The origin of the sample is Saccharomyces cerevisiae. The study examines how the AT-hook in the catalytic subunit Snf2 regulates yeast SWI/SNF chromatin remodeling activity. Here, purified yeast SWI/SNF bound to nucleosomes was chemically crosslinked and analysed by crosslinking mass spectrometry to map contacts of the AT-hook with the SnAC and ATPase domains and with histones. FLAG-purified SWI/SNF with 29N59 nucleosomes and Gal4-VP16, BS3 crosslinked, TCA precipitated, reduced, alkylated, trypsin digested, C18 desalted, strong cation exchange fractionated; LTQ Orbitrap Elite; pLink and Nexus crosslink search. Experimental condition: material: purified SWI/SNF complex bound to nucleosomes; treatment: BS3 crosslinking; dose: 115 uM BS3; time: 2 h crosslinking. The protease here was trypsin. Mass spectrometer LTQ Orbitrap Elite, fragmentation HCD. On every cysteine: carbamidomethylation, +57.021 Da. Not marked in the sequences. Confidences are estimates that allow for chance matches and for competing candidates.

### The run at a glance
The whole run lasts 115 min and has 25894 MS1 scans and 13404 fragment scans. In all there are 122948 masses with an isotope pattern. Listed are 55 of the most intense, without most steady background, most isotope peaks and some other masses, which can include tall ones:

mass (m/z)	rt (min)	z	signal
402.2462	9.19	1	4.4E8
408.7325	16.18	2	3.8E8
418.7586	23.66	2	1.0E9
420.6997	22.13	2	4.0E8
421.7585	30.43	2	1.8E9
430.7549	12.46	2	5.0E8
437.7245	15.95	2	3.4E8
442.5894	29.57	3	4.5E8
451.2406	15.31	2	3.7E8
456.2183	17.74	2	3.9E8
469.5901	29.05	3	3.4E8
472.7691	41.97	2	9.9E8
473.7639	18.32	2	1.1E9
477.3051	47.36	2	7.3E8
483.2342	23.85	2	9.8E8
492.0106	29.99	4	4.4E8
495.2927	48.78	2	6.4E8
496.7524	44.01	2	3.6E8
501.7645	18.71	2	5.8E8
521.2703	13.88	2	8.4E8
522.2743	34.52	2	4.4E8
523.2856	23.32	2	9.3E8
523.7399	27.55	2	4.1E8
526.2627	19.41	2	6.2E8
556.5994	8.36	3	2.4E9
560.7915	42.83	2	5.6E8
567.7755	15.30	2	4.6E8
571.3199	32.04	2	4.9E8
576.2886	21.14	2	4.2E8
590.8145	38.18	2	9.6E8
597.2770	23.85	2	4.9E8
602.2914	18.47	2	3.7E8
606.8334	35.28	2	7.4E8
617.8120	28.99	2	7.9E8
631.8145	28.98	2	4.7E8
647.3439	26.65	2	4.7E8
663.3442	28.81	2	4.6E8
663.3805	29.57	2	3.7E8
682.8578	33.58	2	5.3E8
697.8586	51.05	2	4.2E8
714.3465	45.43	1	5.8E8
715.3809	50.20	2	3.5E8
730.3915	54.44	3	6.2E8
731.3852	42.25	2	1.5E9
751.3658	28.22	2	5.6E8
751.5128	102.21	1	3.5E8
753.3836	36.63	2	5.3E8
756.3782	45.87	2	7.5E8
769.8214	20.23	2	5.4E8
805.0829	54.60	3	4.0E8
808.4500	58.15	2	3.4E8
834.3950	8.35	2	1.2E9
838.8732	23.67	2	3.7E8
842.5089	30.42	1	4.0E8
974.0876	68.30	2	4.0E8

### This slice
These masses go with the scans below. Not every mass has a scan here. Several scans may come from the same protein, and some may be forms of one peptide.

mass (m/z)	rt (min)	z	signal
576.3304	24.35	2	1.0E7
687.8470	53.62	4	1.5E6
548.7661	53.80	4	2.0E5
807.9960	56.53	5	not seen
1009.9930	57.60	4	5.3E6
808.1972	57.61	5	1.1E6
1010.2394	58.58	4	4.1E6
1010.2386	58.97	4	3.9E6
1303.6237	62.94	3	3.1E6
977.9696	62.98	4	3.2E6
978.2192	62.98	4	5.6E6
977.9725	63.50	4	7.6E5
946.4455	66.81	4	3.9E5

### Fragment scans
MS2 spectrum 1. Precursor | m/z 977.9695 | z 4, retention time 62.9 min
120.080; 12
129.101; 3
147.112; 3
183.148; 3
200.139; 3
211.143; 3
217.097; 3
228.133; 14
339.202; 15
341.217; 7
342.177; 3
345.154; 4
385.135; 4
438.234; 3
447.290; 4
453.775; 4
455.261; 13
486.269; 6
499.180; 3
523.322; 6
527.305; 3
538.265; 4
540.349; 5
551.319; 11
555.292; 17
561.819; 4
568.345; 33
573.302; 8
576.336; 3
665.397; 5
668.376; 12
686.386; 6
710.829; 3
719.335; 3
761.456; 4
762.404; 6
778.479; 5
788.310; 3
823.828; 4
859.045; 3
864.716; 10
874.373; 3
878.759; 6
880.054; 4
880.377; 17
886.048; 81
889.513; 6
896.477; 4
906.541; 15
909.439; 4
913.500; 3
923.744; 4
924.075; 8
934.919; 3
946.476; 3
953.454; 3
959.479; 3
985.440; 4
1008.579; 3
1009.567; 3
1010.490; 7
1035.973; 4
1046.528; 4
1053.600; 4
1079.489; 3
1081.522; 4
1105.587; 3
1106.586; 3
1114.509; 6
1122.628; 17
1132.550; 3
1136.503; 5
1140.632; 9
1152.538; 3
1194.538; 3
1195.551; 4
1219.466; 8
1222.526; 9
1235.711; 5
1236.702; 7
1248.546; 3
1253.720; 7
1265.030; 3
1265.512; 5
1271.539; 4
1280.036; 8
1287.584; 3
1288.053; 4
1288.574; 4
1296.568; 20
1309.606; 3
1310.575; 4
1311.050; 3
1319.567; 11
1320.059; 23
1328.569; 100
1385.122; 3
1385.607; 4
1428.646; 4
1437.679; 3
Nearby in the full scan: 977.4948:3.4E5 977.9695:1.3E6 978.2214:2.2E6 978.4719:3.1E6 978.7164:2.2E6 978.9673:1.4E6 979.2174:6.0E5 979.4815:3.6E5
Annotated peaks: 147.112 is y1 +K, 447.290 is y4 +TAK, 576.336 is y5 +E, 762.404 is y7 +GE, 909.439 is y8 +M[Oxidation], 1010.490 is y9 +T, 1081.522 is y10 +A, 1195.551 is y11 +N, 1309.606 is y12 +N, 1437.679 is y13 +Q, 719.335 is y13++, 934.919 is y17++, 985.440 is y18++ +T, 1035.973 is y19++ +T, 1079.489 is y20++ +S, 1136.503 is y21++ +N, 1222.526 is y23++ +GD, 1280.036 is y24++ +N[Deamidated], 1328.569 is y25++ +P, 886.048 is y25+++, 1385.122 is y26++ +L, 923.744 is y26+++, 1428.646 is y27++ +S, 1114.509 is y31+++, 228.133 is b2 +LN, 341.217 is b3 +L, 455.261 is b4 +N, 568.345 is b5 +L, 665.397 is b6 +P, 778.479 is b7 +L, 906.541 is b8 +Q, 1053.600 is b9 +F, 1140.632 is b10 +S, 1253.720 is b11 +L, 129.101 is y1-H2O, 710.829 is y13-NH3++, 1271.539 is y24-NH3++, 1296.568 is y25-CH4SO++, 1319.567 is y25-H2O++, 1320.059 is y25-NH3++, 438.234 is b4-NH3, 551.319 is b5-NH3, 761.456 is b7-NH3, 889.513 is b8-NH3, 1122.628 is b10-H2O, 1235.711 is b11-H2O, 1236.702 is b11-NH3, 200.139 is a2, 540.349 is a5, 183.148 is int(LP-CO), 211.143 is int(LP), 339.202 is int(PLQ), 342.177 is int(NLN), 385.135 is int(PN[Deamidated]GD), 486.269 is int(PLQF), 499.180 is int(PN[Deamidated]GDN), 573.302 is int(PLQFS), 686.386 is int(PLQFSL), 120.080 is Imm-F, 924.075 is y26+++ 13C
Rank 1: LNLNLPLQFSLPN[Deamidated]GDNSTTTNTDQNNATM[Oxidation]GEETAKK
Probability correct: 98%
Alternative assignments: -
Source protein: Transcription regulatory protein SNF12 (SNF12, P53628)

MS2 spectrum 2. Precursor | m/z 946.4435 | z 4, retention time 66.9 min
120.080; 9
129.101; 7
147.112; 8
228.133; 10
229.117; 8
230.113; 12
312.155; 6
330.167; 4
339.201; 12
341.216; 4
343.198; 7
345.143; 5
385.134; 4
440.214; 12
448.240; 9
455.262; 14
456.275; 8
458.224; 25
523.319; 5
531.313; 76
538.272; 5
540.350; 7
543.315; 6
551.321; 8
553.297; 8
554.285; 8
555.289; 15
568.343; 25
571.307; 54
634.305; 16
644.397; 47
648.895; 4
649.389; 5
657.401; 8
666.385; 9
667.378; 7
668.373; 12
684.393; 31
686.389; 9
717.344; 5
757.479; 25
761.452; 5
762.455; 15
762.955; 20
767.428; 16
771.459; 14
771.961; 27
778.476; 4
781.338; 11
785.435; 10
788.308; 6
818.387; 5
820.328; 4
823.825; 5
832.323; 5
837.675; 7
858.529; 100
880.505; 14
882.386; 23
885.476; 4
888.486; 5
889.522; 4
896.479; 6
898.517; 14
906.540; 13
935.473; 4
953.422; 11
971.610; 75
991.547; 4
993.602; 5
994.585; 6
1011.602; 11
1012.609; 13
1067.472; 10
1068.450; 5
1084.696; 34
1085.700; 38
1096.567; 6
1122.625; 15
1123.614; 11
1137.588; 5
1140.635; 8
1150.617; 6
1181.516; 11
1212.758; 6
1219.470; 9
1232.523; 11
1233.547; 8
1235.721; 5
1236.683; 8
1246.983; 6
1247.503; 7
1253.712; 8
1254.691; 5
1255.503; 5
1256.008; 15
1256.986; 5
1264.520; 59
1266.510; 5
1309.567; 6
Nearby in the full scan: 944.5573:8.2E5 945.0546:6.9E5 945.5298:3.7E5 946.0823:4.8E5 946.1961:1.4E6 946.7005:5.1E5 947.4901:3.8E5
Annotated peaks: 147.112 is y1 +K, 448.240 is y4 +ETA, 634.305 is y6 +GE, 781.338 is y7 +M[Oxidation], 882.386 is y8 +T, 953.422 is y9 +A, 1067.472 is y10 +N, 1181.516 is y11 +N, 1309.567 is y12 +Q, 1264.520 is y24++, 228.133 is b2 +LN, 341.216 is b3 +L, 455.262 is b4 +N, 568.343 is b5 +L, 778.476 is b7 +PL, 906.540 is b8 +Q, 1140.635 is b10 +FS, 1253.712 is b11 +L, 129.101 is y1-H2O, 717.344 is y7-CH4SO, 818.387 is y8-CH4SO, 1232.523 is y24-CH4SO++, 1255.503 is y24-H2O++, 1256.008 is y24-NH3++, 551.321 is b5-NH3, 761.452 is b7-NH3, 889.522 is b8-NH3, 1122.625 is b10-H2O, 1123.614 is b10-NH3, 1235.721 is b11-H2O, 1236.683 is b11-NH3, 540.350 is a5, 339.201 is int(PLQ), 345.143 is int(TDQ), 385.134 is int(PN[Deamidated]GD), 686.389 is int(PLQFSL), 120.080 is Imm-F, 762.455 is b7-NH3 13C
Rank 1: LNLNLPLQFSLPN[Deamidated]GDNSTTTNTDQNNATM[Oxidation]GEETAK with an M+2 precursor
Probability correct: 65%
Alternative assignments: LNLNLPLQFSLPNGDNSTTTN[Deamidated]TDQNNATM[Oxidation]GEETAK with an M+2 precursor (10%); LNLNLPLQFSLPNGDN[Deamidated]STTTNTDQNNATM[Oxidation]GEETAK with an M+2 precursor (10%)
Source protein: Transcription regulatory protein SNF12 (SNF12, P53628)

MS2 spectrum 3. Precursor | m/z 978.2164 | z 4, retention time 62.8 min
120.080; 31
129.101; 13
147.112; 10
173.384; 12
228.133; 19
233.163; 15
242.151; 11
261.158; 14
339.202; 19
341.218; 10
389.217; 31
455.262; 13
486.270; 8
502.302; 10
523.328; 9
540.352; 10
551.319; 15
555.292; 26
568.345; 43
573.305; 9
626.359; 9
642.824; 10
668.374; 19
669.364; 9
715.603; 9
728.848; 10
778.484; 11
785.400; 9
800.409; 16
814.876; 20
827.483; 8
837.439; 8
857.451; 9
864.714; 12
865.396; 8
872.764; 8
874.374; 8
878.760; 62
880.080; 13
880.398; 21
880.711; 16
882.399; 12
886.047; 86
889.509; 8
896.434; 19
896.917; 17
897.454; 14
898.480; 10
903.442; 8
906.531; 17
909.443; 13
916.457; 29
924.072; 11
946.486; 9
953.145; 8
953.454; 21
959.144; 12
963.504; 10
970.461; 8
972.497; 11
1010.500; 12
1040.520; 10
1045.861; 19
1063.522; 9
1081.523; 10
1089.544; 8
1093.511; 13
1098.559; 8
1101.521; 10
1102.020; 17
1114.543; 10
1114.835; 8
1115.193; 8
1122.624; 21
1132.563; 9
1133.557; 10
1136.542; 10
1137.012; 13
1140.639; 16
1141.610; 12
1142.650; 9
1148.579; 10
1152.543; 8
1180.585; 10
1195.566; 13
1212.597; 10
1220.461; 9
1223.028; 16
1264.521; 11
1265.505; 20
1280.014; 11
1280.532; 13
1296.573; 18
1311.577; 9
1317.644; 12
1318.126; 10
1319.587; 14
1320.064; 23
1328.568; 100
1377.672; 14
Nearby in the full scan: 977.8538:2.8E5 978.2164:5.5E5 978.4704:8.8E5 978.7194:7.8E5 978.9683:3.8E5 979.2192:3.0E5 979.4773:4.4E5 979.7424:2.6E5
Annotated peaks: 147.112 is y1 +K, 909.443 is y8, 1010.500 is y9 +T, 1081.523 is y10 +A, 1195.566 is y11 +N, 1328.568 is y25++, 886.047 is y25+++, 228.133 is b2 +LN, 341.218 is b3 +L, 455.262 is b4 +N, 568.345 is b5 +L, 778.484 is b7 +PL, 906.531 is b8 +Q, 1140.639 is b10 +FS, 129.101 is y1-H2O, 946.486 is y9-CH4SO, 1063.522 is y10-H2O, 1296.573 is y25-CH4SO++, 1320.064 is y25-NH3++, 551.319 is b5-NH3, 889.509 is b8-NH3, 1122.624 is b10-H2O, 540.352 is a5, 339.202 is int(PLQ), 389.217 is int(LQF), 486.270 is int(PLQF), 573.305 is int(PLQFS), 120.080 is Imm-F
Rank 1: LNLNLPLQFSLPN[Deamidated]GDNSTTTNTDQNNATM[Oxidation]GEETAKK with an M+1 precursor
Probability correct: 30%
Alternative assignments: LNLNLPLQFSLPN[Deamidated]GDN[Deamidated]STTTNTDQNNATM[Oxidation]GEETAKK (15%); LNLNLPLQFSLPN[Deamidated]GDNSTTTNTDQN[Deamidated]NATM[Oxidation]GEETAKK (15%); LNLNLPLQFSLPN[Deamidated]GDNSTTTN[Deamidated]TDQNNATM[Oxidation]GEETAKK (10%)
Source protein: Transcription regulatory protein SNF12 (SNF12, P53628), if the peptide is right

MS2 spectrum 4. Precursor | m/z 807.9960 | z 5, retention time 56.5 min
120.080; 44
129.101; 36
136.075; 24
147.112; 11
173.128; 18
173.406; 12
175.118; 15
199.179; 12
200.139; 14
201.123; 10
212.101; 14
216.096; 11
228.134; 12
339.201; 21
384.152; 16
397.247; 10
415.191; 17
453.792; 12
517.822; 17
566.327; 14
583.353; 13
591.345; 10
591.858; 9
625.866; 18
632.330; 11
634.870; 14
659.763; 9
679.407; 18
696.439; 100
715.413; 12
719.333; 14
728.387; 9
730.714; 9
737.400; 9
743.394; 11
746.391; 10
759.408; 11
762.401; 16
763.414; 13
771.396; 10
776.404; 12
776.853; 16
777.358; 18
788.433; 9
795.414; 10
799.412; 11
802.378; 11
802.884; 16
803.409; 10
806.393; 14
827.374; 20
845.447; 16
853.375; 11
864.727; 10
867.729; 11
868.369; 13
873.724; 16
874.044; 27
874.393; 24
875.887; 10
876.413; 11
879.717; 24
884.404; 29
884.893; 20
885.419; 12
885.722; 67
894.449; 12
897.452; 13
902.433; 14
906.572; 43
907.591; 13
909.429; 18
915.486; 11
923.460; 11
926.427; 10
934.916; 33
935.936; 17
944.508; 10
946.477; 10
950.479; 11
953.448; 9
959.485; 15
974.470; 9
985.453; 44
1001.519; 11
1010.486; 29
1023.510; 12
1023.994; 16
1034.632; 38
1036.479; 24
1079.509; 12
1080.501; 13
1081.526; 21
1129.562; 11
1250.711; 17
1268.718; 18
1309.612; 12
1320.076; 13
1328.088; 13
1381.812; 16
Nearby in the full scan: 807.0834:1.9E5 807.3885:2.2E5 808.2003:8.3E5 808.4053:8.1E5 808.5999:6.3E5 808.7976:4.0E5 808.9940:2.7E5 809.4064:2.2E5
Against scan 1, this peptide measures about 127.09 Da heavier. Recurring here: that scan's y7, y8, y9, y10, y12, y13++, y17++ and y18++.
Annotated peaks: 147.112 is y1 +K, 762.401 is y7, 909.429 is y8 +M[Oxidation], 1010.486 is y9 +T, 1081.526 is y10 +A, 1309.612 is y12 +NN, 719.333 is y13++ +Q, 776.853 is y14++ +D, 827.374 is y15++ +T, 884.404 is y16++ +N, 934.916 is y17++ +T, 985.453 is y18++ +T, 853.375 is y24+++, 1328.088 is y25++ +P, 885.722 is y25+++, 583.353 is b5, 696.439 is b6 +L, 397.247 is b7++ +P, 906.572 is b8 +L, 453.792 is b8++, 1034.632 is b9 +Q, 517.822 is b9++, 591.345 is b10++ +F, 1268.718 is b11 +S, 634.870 is b11++, 1381.812 is b12 +L, 129.101 is y1-H2O, 946.477 is y9-CH4SO, 875.887 is y16-NH3++, 953.448 is y18-CH4SO++, 339.201 is b3-NH3, 566.327 is b5-NH3, 679.407 is b6-NH3, 1250.711 is b11-H2O, 625.866 is b11-H2O++, 788.433 is b14-NH3++, 173.128 is int(SL-CO), 200.139 is int(AK), 201.123 is int(SL), 212.101 is int(PN), 216.096 is int(TN), 228.134 is int(LN), 384.152 is int(PNGD), 120.080 is Imm-F, 777.358 is y14++ 13C
Rank 1: KLNLNLPLQFSLPNGDNSTTTNTDQNNATM[Oxidation]GEETAKK
Probability correct: 99%
Alternative assignments: -
Source protein: Transcription regulatory protein SNF12 (SNF12, P53628)

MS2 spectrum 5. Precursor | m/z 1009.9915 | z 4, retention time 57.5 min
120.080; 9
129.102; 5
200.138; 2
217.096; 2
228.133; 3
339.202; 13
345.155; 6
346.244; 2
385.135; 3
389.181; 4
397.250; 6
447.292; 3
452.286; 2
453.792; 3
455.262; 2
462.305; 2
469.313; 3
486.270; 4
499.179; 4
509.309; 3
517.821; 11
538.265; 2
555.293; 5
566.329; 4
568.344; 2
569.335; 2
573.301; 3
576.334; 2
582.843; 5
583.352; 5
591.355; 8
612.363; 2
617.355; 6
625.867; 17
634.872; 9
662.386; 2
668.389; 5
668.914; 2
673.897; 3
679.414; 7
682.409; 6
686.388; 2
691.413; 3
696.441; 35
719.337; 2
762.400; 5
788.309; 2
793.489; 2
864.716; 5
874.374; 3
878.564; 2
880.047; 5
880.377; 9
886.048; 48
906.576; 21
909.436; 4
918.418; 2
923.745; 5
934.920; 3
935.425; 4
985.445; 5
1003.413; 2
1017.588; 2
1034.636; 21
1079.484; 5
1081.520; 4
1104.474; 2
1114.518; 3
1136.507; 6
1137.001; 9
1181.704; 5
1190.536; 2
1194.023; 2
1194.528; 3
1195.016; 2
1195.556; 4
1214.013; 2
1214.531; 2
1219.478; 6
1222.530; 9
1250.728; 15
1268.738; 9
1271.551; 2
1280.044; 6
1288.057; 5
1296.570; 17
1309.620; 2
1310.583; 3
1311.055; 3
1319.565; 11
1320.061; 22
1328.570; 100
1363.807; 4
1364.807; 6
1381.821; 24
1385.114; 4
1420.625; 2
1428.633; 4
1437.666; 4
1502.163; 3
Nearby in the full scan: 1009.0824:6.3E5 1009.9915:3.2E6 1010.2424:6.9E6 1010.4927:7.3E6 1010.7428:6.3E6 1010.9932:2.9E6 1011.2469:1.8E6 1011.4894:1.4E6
Against scan 4, the neutral mass is about 0.99 Da heavier. Shared peaks include scan 4's b12, y7, y8, y10, y12, y13++, y17++ and y18++. Shifted by that mass, divided by the ion's charge: that scan's y25++ to 1328.570, y25+++ to 886.048.
Annotated peaks: 346.244 is y3 +AKK, 447.292 is y4 +T, 576.334 is y5 +E, 762.400 is y7 +GE, 909.436 is y8 +M[Oxidation], 1081.520 is y10 +AT, 1195.556 is y11 +N, 1309.620 is y12 +N, 1437.666 is y13 +Q, 719.337 is y13++, 934.920 is y17++, 985.445 is y18++ +T, 1079.484 is y20++ +ST, 1136.507 is y21++ +N, 1194.023 is y22++ +D, 1222.530 is y23++ +G, 1280.044 is y24++ +N[Deamidated], 1328.570 is y25++ +P, 886.048 is y25+++, 1385.114 is y26++ +L, 923.745 is y26+++, 1428.633 is y27++ +S, 1502.163 is y28++ +F, 1114.518 is y31+++ +PLQ, 469.313 is b4, 583.352 is b5 +N, 696.441 is b6 +L, 793.489 is b7 +P, 397.250 is b7++, 906.576 is b8 +L, 453.792 is b8++, 1034.636 is b9 +Q, 517.821 is b9++, 1181.704 is b10 +F, 591.355 is b10++, 1268.738 is b11 +S, 634.872 is b11++, 1381.821 is b12 +L, 691.413 is b12++, 129.102 is y1-H2O, 1420.625 is y13-NH3, 1190.536 is y23-CH4SO++, 1214.013 is y23-NH3++, 1296.570 is y25-CH4SO++, 1319.565 is y25-H2O++, 1320.061 is y25-NH3++, 339.202 is b3-NH3, 452.286 is b4-NH3, 566.329 is b5-NH3, 679.414 is b6-NH3, 509.309 is b9-NH3++, 582.843 is b10-NH3++, 1250.728 is b11-H2O, 625.867 is b11-H2O++, 1363.807 is b12-H2O, 1364.807 is b12-NH3, 682.409 is b12-H2O++, 200.138 is int(AK), 228.133 is int(LN), 385.135 is int(PN[Deamidated]GD), 455.262 is int(LNLN), 486.270 is int(PLQF), 499.179 is int(PN[Deamidated]GDN), 573.301 is int(PLQFS), 686.388 is int(PLQFSL), 120.080 is Imm-F, 935.425 is y17++ 13C, 1137.001 is y21++ 13C, 1194.528 is y22++ 13C
Rank 1: KLNLNLPLQFSLPN[Deamidated]GDNSTTTNTDQNNATM[Oxidation]GEETAKK
Probability correct: 95%
Alternative assignments: -
Source protein: Transcription regulatory protein SNF12 (SNF12, P53628)

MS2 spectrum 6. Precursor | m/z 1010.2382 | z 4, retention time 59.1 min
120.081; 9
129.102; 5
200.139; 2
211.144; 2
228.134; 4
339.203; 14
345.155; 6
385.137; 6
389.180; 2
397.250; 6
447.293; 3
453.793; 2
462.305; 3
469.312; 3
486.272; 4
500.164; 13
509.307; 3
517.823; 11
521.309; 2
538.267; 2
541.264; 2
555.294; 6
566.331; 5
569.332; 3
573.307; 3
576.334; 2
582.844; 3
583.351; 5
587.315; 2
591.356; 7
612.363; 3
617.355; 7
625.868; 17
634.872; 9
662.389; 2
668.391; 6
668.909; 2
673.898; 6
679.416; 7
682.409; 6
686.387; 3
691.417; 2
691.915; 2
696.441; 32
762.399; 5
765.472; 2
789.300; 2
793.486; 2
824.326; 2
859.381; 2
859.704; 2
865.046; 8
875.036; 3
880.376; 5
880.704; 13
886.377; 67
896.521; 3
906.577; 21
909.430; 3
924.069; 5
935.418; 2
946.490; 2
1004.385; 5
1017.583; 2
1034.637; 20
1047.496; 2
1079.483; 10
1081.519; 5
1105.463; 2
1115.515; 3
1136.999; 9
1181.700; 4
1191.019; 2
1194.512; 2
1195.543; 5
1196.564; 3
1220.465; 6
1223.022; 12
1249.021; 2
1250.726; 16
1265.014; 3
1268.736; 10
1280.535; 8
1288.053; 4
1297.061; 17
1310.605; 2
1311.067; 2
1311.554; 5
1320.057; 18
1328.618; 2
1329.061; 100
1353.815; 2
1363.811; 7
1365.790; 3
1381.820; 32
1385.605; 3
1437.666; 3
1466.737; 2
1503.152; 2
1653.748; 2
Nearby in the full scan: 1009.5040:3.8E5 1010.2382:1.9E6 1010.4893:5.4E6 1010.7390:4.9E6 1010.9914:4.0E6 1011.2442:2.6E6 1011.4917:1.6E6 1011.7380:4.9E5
Relative to scan 5, the neutral mass is about 0.99 Da heavier. Recurring here: that scan's b12++, y4, y5, y7, y8, y10, y13 and y20++. Shifted by that mass, divided by the ion's charge: that scan's y21++ to 1136.999, y22++ to 1194.512, y23++ to 1223.022, y24++ to 1280.535, y25++ to 1329.061.
Annotated peaks: 447.293 is y4, 576.334 is y5 +E, 762.399 is y7 +GE, 909.430 is y8 +M[Oxidation], 1081.519 is y10 +AT, 541.264 is y10++, 1437.666 is y13 +QNN, 1653.748 is y15 +TD, 1079.483 is y20++, 1136.999 is y21++ +N[Deamidated], 1194.512 is y22++ +D, 1223.022 is y23++ +G, 1280.535 is y24++ +N[Deamidated], 1329.061 is y25++ +P, 886.377 is y25+++, 1385.605 is y26++ +L, 924.069 is y26+++, 469.312 is b4, 583.351 is b5 +N, 696.441 is b6 +L, 793.486 is b7 +P, 397.250 is b7++, 906.577 is b8 +L, 453.793 is b8++, 1034.637 is b9 +Q, 517.823 is b9++, 1181.700 is b10 +F, 591.356 is b10++, 1268.736 is b11 +S, 634.872 is b11++, 1381.820 is b12 +L, 691.417 is b12++, 129.102 is y1-H2O, 946.490 is y9-CH4SO, 1191.019 is y23-CH4SO++, 1297.061 is y25-CH4SO++, 1320.057 is y25-H2O++, 339.203 is b3-NH3, 566.331 is b5-NH3, 679.416 is b6-NH3, 509.307 is b9-NH3++, 582.844 is b10-NH3++, 1250.726 is b11-H2O, 625.868 is b11-H2O++, 1363.811 is b12-H2O, 682.409 is b12-H2O++, 200.139 is int(AK), 211.144 is int(LP), 228.134 is int(LN), 385.137 is int(PN[Deamidated]GD), 486.272 is int(PLQF), 500.164 is int(PN[Deamidated]GDN[Deamidated]), 573.307 is int(PLQFS), 686.387 is int(PLQFSL), 120.081 is Imm-F, 691.915 is b12++ 13C
Rank 1: KLNLNLPLQFSLPN[Deamidated]GDN[Deamidated]STTTNTDQNNATM[Oxidation]GEETAKK
Probability correct: 75%
Alternative assignments: KLNLNLPLQFSLPN[Deamidated]GDNSTTTN[Deamidated]TDQNNATM[Oxidation]GEETAKK (15%)
Localization is not certain.
Source protein: Transcription regulatory protein SNF12 (SNF12, P53628)

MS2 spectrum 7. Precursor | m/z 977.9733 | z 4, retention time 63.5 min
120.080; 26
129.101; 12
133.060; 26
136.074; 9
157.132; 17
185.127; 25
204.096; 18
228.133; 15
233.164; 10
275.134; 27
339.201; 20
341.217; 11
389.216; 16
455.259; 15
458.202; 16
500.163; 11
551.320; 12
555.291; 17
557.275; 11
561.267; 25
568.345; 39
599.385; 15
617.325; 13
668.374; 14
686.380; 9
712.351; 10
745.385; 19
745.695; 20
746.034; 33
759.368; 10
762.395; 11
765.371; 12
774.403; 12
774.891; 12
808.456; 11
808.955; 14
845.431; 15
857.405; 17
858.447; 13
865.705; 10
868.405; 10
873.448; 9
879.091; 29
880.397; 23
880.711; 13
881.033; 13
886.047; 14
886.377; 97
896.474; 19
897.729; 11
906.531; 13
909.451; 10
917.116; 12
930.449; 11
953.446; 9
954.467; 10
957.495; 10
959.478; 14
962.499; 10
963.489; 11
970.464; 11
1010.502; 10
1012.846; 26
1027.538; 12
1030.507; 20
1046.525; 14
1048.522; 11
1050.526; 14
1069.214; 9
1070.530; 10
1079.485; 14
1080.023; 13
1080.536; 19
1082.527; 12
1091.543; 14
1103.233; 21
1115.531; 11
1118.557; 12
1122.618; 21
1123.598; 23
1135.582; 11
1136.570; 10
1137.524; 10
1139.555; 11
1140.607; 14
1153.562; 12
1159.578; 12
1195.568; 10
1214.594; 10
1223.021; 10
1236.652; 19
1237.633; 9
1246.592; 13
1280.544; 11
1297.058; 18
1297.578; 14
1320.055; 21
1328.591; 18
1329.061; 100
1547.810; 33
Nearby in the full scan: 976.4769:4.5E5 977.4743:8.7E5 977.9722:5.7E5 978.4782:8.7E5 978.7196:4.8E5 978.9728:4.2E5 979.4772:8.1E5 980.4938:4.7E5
Annotated peaks: 762.395 is y7, 909.451 is y8 +M[Oxidation], 1010.502 is y9 +T, 1195.568 is y11 +NA, 1079.485 is y20++, 1223.021 is y23++ +GDN[Deamidated], 1328.591 is y25++ +PN, 886.047 is y25+++, 228.133 is b2 +LN, 341.217 is b3 +L, 455.259 is b4 +N, 568.345 is b5 +L, 906.531 is b8 +PLQ, 129.101 is y1-H2O, 745.385 is y7-NH3, 845.431 is y8-CH4SO, 1320.055 is y25-NH3++, 551.320 is b5-NH3, 1122.618 is b10-H2O, 1123.598 is b10-NH3, 120.080 is Imm-F
Rank 1: LNLNLPLQFSLPNGDN[Deamidated]STTTNTDQNNATM[Oxidation]GEETAKK
Probability correct: 30%
Alternative assignments: LNLNLPLQFSLPNGDNSTTTNTDQNNATM[Oxidation]GEETAKK with an M+1 precursor (25%); LNLNLPLQFSLPN[Deamidated]GDNSTTTNTDQNNATM[Oxidation]GEETAKK (15%); LNLNLPLQFSLPNGDNSTTTNTDQN[Deamidated]NATM[Oxidation]GEETAKK (5%)
Source protein: Transcription regulatory protein SNF12 (SNF12, P53628), if the peptide is right

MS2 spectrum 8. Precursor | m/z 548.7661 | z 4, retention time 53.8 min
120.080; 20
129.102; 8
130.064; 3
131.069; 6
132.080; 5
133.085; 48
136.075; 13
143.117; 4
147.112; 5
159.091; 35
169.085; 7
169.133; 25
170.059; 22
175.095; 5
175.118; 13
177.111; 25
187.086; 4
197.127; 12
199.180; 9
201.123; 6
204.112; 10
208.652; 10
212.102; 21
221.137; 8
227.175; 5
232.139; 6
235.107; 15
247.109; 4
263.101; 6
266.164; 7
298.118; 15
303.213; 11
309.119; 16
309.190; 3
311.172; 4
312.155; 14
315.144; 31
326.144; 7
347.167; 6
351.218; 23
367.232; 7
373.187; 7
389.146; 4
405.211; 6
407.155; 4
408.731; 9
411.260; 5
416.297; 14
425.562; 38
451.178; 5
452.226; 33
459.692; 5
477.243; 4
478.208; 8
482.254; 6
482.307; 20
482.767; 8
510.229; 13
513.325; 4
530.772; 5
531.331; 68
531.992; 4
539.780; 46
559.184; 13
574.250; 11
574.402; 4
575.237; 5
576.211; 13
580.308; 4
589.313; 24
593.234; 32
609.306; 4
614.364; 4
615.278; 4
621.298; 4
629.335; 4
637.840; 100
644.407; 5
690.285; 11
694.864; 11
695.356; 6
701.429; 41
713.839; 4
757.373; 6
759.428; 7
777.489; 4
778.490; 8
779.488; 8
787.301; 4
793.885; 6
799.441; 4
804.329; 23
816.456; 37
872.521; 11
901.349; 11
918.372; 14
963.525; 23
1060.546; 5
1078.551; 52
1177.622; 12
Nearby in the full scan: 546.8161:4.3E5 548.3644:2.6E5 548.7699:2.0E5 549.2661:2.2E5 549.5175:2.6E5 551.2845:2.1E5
Annotated peaks: 175.118 is y1 +R, 303.213 is y2 +K, 416.297 is y3 +I, 208.652 is y3++, 266.164 is y4++ +D, 644.407 is y5 +L, 701.429 is y6 +G, 351.218 is y6++, 816.456 is y7 +D, 408.731 is y7++, 963.525 is y8 +F, 1078.551 is y9 +D, 539.780 is y9++, 1177.622 is y10 +V, 589.313 is y10++, 637.840 is y11++ +P, 425.562 is y11+++, 694.864 is y12++ +N, 315.144 is b2 +WQ, 478.208 is b3 +Y, 593.234 is b4 +D, 690.285 is b5 +P, 804.329 is b6 +N, 918.372 is b7 +N, 1060.546 is y9-H2O, 530.772 is y9-H2O++, 580.308 is y10-H2O++, 298.118 is b2-NH3, 576.211 is b4-NH3, 787.301 is b6-NH3, 901.349 is b7-NH3, 169.133 is int(PV-CO), 197.127 is int(PV), 212.102 is int(PN), 235.107 is int(DF-CO), 263.101 is int(DF), 311.172 is int(NPV), 312.155 is int(PVD), 326.144 is int(PNN), 407.155 is int(QYD), 574.250 is int(PVDFD), 120.080 is Imm-F, 136.075 is Imm-Y, 159.091 is Imm-W
Rank 1: WQYDPNNPVDFDGLDIKR
Probability correct: 99%
Alternative assignments: -
Source protein: Transcription regulatory protein SNF12 (SNF12, P53628)

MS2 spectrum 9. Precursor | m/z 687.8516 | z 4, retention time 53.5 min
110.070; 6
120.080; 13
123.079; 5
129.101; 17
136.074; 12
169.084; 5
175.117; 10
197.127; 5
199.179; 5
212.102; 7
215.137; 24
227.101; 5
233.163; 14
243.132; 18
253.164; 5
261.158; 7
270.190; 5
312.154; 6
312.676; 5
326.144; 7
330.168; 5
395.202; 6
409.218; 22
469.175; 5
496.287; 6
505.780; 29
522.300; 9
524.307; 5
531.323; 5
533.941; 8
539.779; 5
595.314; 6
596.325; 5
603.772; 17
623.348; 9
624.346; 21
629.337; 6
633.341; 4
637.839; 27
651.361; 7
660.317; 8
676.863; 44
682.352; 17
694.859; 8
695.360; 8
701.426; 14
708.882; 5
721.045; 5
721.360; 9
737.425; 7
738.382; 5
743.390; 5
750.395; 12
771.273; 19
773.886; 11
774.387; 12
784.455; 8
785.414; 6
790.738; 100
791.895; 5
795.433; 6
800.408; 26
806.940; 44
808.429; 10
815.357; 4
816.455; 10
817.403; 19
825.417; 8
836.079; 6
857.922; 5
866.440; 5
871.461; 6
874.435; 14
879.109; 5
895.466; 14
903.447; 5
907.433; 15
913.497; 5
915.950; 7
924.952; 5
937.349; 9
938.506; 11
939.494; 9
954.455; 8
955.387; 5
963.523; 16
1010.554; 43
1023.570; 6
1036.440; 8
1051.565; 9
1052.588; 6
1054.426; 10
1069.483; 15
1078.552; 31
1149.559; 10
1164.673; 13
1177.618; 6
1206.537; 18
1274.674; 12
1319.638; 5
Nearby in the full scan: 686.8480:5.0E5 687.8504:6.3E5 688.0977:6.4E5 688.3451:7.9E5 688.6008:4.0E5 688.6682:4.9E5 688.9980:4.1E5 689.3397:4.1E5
Compared with scan 8, the neutral mass is about 556.34 Da heavier. Recurring here: that scan's y6, y7, y8, y9, y9++, y10, y11++ and y12++. Shifted by that mass: scan 8's b4 to 1149.559 (b9 here).
Annotated peaks: 175.117 is y1 +R, 531.323 is y4 +DIK, 701.426 is y6 +GL, 816.455 is y7 +D, 963.523 is y8 +F, 1078.552 is y9 +D, 539.779 is y9++, 1177.618 is y10 +V, 1274.674 is y11 +P, 637.839 is y11++, 694.859 is y12++ +N, 800.408 is y14++ +PN, 533.941 is y14+++, 857.922 is y15++ +D, 836.079 is y21+++, 243.132 is b2 +LE, 330.168 is b3 +S, 871.461 is b7, 1149.559 is b9 +YD, 791.895 is y14-NH3++, 312.154 is b3-H2O, 215.137 is a2, 326.144 is int(PNN), 120.080 is Imm-F, 136.074 is Imm-Y, 695.360 is y12++ 13C
Rank 1: LESVKWQYDPNNPVDFDGLDIKR
Probability correct: 90%
Alternative assignments: -
Source protein: Transcription regulatory protein SNF12 (SNF12, P53628)

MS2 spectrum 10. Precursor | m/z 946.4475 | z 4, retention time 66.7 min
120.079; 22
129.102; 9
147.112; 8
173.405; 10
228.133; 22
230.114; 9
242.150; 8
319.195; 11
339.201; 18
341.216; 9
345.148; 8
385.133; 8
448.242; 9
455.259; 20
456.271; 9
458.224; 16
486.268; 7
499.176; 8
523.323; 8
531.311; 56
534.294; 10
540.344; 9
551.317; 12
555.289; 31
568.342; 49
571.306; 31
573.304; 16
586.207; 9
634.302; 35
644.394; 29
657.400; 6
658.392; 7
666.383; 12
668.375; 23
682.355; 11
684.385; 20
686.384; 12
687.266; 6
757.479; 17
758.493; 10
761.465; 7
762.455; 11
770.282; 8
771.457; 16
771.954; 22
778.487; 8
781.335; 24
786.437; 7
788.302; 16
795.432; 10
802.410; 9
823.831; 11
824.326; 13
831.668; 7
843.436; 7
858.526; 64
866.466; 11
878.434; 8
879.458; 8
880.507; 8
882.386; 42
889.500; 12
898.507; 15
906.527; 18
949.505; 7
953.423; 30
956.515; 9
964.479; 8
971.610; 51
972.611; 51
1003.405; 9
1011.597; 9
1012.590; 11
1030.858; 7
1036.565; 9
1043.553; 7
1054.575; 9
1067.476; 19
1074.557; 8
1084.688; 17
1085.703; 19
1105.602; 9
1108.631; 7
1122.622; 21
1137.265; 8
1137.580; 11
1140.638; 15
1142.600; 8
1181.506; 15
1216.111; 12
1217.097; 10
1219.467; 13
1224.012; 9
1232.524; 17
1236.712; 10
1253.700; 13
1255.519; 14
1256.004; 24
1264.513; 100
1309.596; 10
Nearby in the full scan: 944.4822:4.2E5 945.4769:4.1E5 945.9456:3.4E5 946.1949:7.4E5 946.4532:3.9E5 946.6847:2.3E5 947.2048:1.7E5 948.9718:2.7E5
Annotated peaks: 147.112 is y1 +K, 319.195 is y3 +TA, 448.242 is y4 +E, 634.302 is y6 +GE, 781.335 is y7 +M[Oxidation], 882.386 is y8 +T, 953.423 is y9 +A, 1181.506 is y11 +NN, 1264.513 is y24++, 228.133 is b2 +LN, 341.216 is b3 +L, 455.259 is b4 +N, 568.342 is b5 +L, 778.487 is b7 +PL, 906.527 is b8 +Q, 1140.638 is b10 +FS, 129.102 is y1-H2O, 1255.519 is y24-H2O++, 1256.004 is y24-NH3++, 551.317 is b5-NH3, 889.500 is b8-NH3, 1122.622 is b10-H2O, 540.344 is a5, 339.201 is int(PLQ), 385.133 is int(PN[Deamidated]GD), 486.268 is int(PLQF), 499.176 is int(PN[Deamidated]GDN), 573.304 is int(PLQFS), 586.207 is int(PN[Deamidated]GDNS), 686.384 is int(PLQFSL), 120.079 is Imm-F
Rank 1: LNLNLPLQFSLPN[Deamidated]GDNSTTTNTDQNNATM[Oxidation]GEETAK with an M+2 precursor
Probability correct: 60%
Alternative assignments: LNLNLPLQFSLPNGDNSTTTN[Deamidated]TDQNNATM[Oxidation]GEETAK with an M+2 precursor (10%); LNLNLPLQFSLPNGDN[Deamidated]STTTNTDQNNATM[Oxidation]GEETAK with an M+2 precursor (10%)
Source protein: Transcription regulatory protein SNF12 (SNF12, P53628)

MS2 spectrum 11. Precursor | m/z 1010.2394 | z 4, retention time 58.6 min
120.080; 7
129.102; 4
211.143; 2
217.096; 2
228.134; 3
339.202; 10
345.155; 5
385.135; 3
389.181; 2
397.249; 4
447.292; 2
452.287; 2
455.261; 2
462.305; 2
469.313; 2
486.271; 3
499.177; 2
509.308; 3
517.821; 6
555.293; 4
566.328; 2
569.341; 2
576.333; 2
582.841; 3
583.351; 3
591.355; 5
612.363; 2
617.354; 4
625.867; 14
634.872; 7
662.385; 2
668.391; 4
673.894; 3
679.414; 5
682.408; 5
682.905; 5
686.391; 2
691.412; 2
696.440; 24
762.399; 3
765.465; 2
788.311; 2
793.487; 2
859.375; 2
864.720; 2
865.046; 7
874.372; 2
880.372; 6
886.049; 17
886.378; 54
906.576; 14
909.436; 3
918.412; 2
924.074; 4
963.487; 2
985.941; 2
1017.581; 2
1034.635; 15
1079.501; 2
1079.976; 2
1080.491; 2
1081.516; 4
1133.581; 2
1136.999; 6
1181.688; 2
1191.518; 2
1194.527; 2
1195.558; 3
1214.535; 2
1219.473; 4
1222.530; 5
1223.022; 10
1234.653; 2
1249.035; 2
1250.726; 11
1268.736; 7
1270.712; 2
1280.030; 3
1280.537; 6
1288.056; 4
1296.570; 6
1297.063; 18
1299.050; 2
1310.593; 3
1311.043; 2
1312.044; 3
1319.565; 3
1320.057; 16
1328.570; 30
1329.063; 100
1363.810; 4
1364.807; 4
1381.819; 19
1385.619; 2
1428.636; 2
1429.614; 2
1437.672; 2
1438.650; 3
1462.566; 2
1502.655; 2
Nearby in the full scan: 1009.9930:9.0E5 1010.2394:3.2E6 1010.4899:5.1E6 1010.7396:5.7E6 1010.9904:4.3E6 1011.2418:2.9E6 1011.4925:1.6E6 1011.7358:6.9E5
Compared with scan 5, the neutral mass is about 0.99 Da heavier. The peaks in common include that scan's b12, b12++, y4, y5, y7, y8, y10 and y11. Shifted by that mass, divided by the ion's charge: that scan's y12 to 1310.593, y13 to 1438.650, y18++ to 985.941, y20++ to 1079.976, y21++ to 1136.999.
Annotated peaks: 447.292 is y4, 576.333 is y5 +E, 762.399 is y7 +GE, 909.436 is y8 +M[Oxidation], 1081.516 is y10 +AT, 1195.558 is y11 +N, 1310.593 is y12 +N[Deamidated], 1438.650 is y13 +Q, 985.941 is y18++, 1079.976 is y20++ +ST, 1136.999 is y21++ +N, 1194.527 is y22++ +D, 1223.022 is y23++ +G, 1280.537 is y24++ +N[Deamidated], 1329.063 is y25++ +P, 886.378 is y25+++, 1385.619 is y26++ +L, 924.074 is y26+++, 1502.655 is y28++ +FS, 469.313 is b4, 583.351 is b5 +N, 696.440 is b6 +L, 793.487 is b7 +P, 397.249 is b7++, 906.576 is b8 +L, 1034.635 is b9 +Q, 517.821 is b9++, 1181.688 is b10 +F, 591.355 is b10++, 1268.736 is b11 +S, 634.872 is b11++, 1381.819 is b12 +L, 691.412 is b12++, 129.102 is y1-H2O, 1297.063 is y25-CH4SO++, 1320.057 is y25-H2O++, 339.202 is b3-NH3, 452.287 is b4-NH3, 566.328 is b5-NH3, 679.414 is b6-NH3, 509.308 is b9-NH3++, 582.841 is b10-NH3++, 1250.726 is b11-H2O, 625.867 is b11-H2O++, 1363.810 is b12-H2O, 1364.807 is b12-NH3, 682.408 is b12-H2O++, 682.905 is b12-NH3++, 211.143 is int(LP), 228.134 is int(LN), 385.135 is int(PN[Deamidated]GD), 455.261 is int(LNLN), 486.271 is int(PLQF), 499.177 is int(PN[Deamidated]GDN), 686.391 is int(PLQFSL), 120.080 is Imm-F
Rank 1: KLNLNLPLQFSLPN[Deamidated]GDNSTTTNTDQN[Deamidated]NATM[Oxidation]GEETAKK
Probability correct: 75%
Alternative assignments: KLNLNLPLQFSLPN[Deamidated]GDNSTTTNTDQNN[Deamidated]ATM[Oxidation]GEETAKK (10%)
Localization is not certain.
Source protein: Transcription regulatory protein SNF12 (SNF12, P53628)

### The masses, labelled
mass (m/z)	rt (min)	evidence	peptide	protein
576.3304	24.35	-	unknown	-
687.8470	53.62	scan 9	LESVKWQYDPNNPVDFDGLDIKR	SNF12
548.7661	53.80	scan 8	WQYDPNNPVDFDGLDIKR	SNF12
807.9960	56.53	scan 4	KLNLNLPLQFSLPNGDNSTTTNTDQNNATM[Oxidation]GEETAKK	SNF12
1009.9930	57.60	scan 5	KLNLNLPLQFSLPN[Deamidated]GDNSTTTNTDQNNATM[Oxidation]GEETAKK	SNF12
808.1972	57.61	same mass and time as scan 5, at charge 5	KLNLNLPLQFSLPN[Deamidated]GDNSTTTNTDQNNATM[Oxidation]GEETAKK	SNF12
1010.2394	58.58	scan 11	KLNLNLPLQFSLPN[Deamidated]GDNSTTTNTDQN[Deamidated]NATM[Oxidation]GEETAKK (site uncertain)	SNF12
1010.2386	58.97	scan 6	KLNLNLPLQFSLPN[Deamidated]GDN[Deamidated]STTTNTDQNNATM[Oxidation]GEETAKK (site uncertain)	SNF12
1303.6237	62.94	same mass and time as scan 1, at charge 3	LNLNLPLQFSLPN[Deamidated]GDNSTTTNTDQNNATM[Oxidation]GEETAKK	SNF12
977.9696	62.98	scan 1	LNLNLPLQFSLPN[Deamidated]GDNSTTTNTDQNNATM[Oxidation]GEETAKK	SNF12
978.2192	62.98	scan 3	LNLNLPLQFSLPN[Deamidated]GDNSTTTNTDQNNATM[Oxidation]GEETAKK with an M+1 precursor (only a guess)	SNF12, if the peptide is right
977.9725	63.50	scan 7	LNLNLPLQFSLPNGDN[Deamidated]STTTNTDQNNATM[Oxidation]GEETAKK (only a guess)	SNF12, if the peptide is right
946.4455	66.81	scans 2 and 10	LNLNLPLQFSLPN[Deamidated]GDNSTTTNTDQNNATM[Oxidation]GEETAK with an M+2 precursor (uncertain)	SNF12

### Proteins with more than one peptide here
- Scans 1, 2, 4, 5, 6, 8, 9, 10 and 11: 5 peptides of Transcription regulatory protein SNF12 (SNF12, P53628). These scans cover residues 218-254 and 263-285 of its 566 residues. Scans 3 and 7 may belong here too.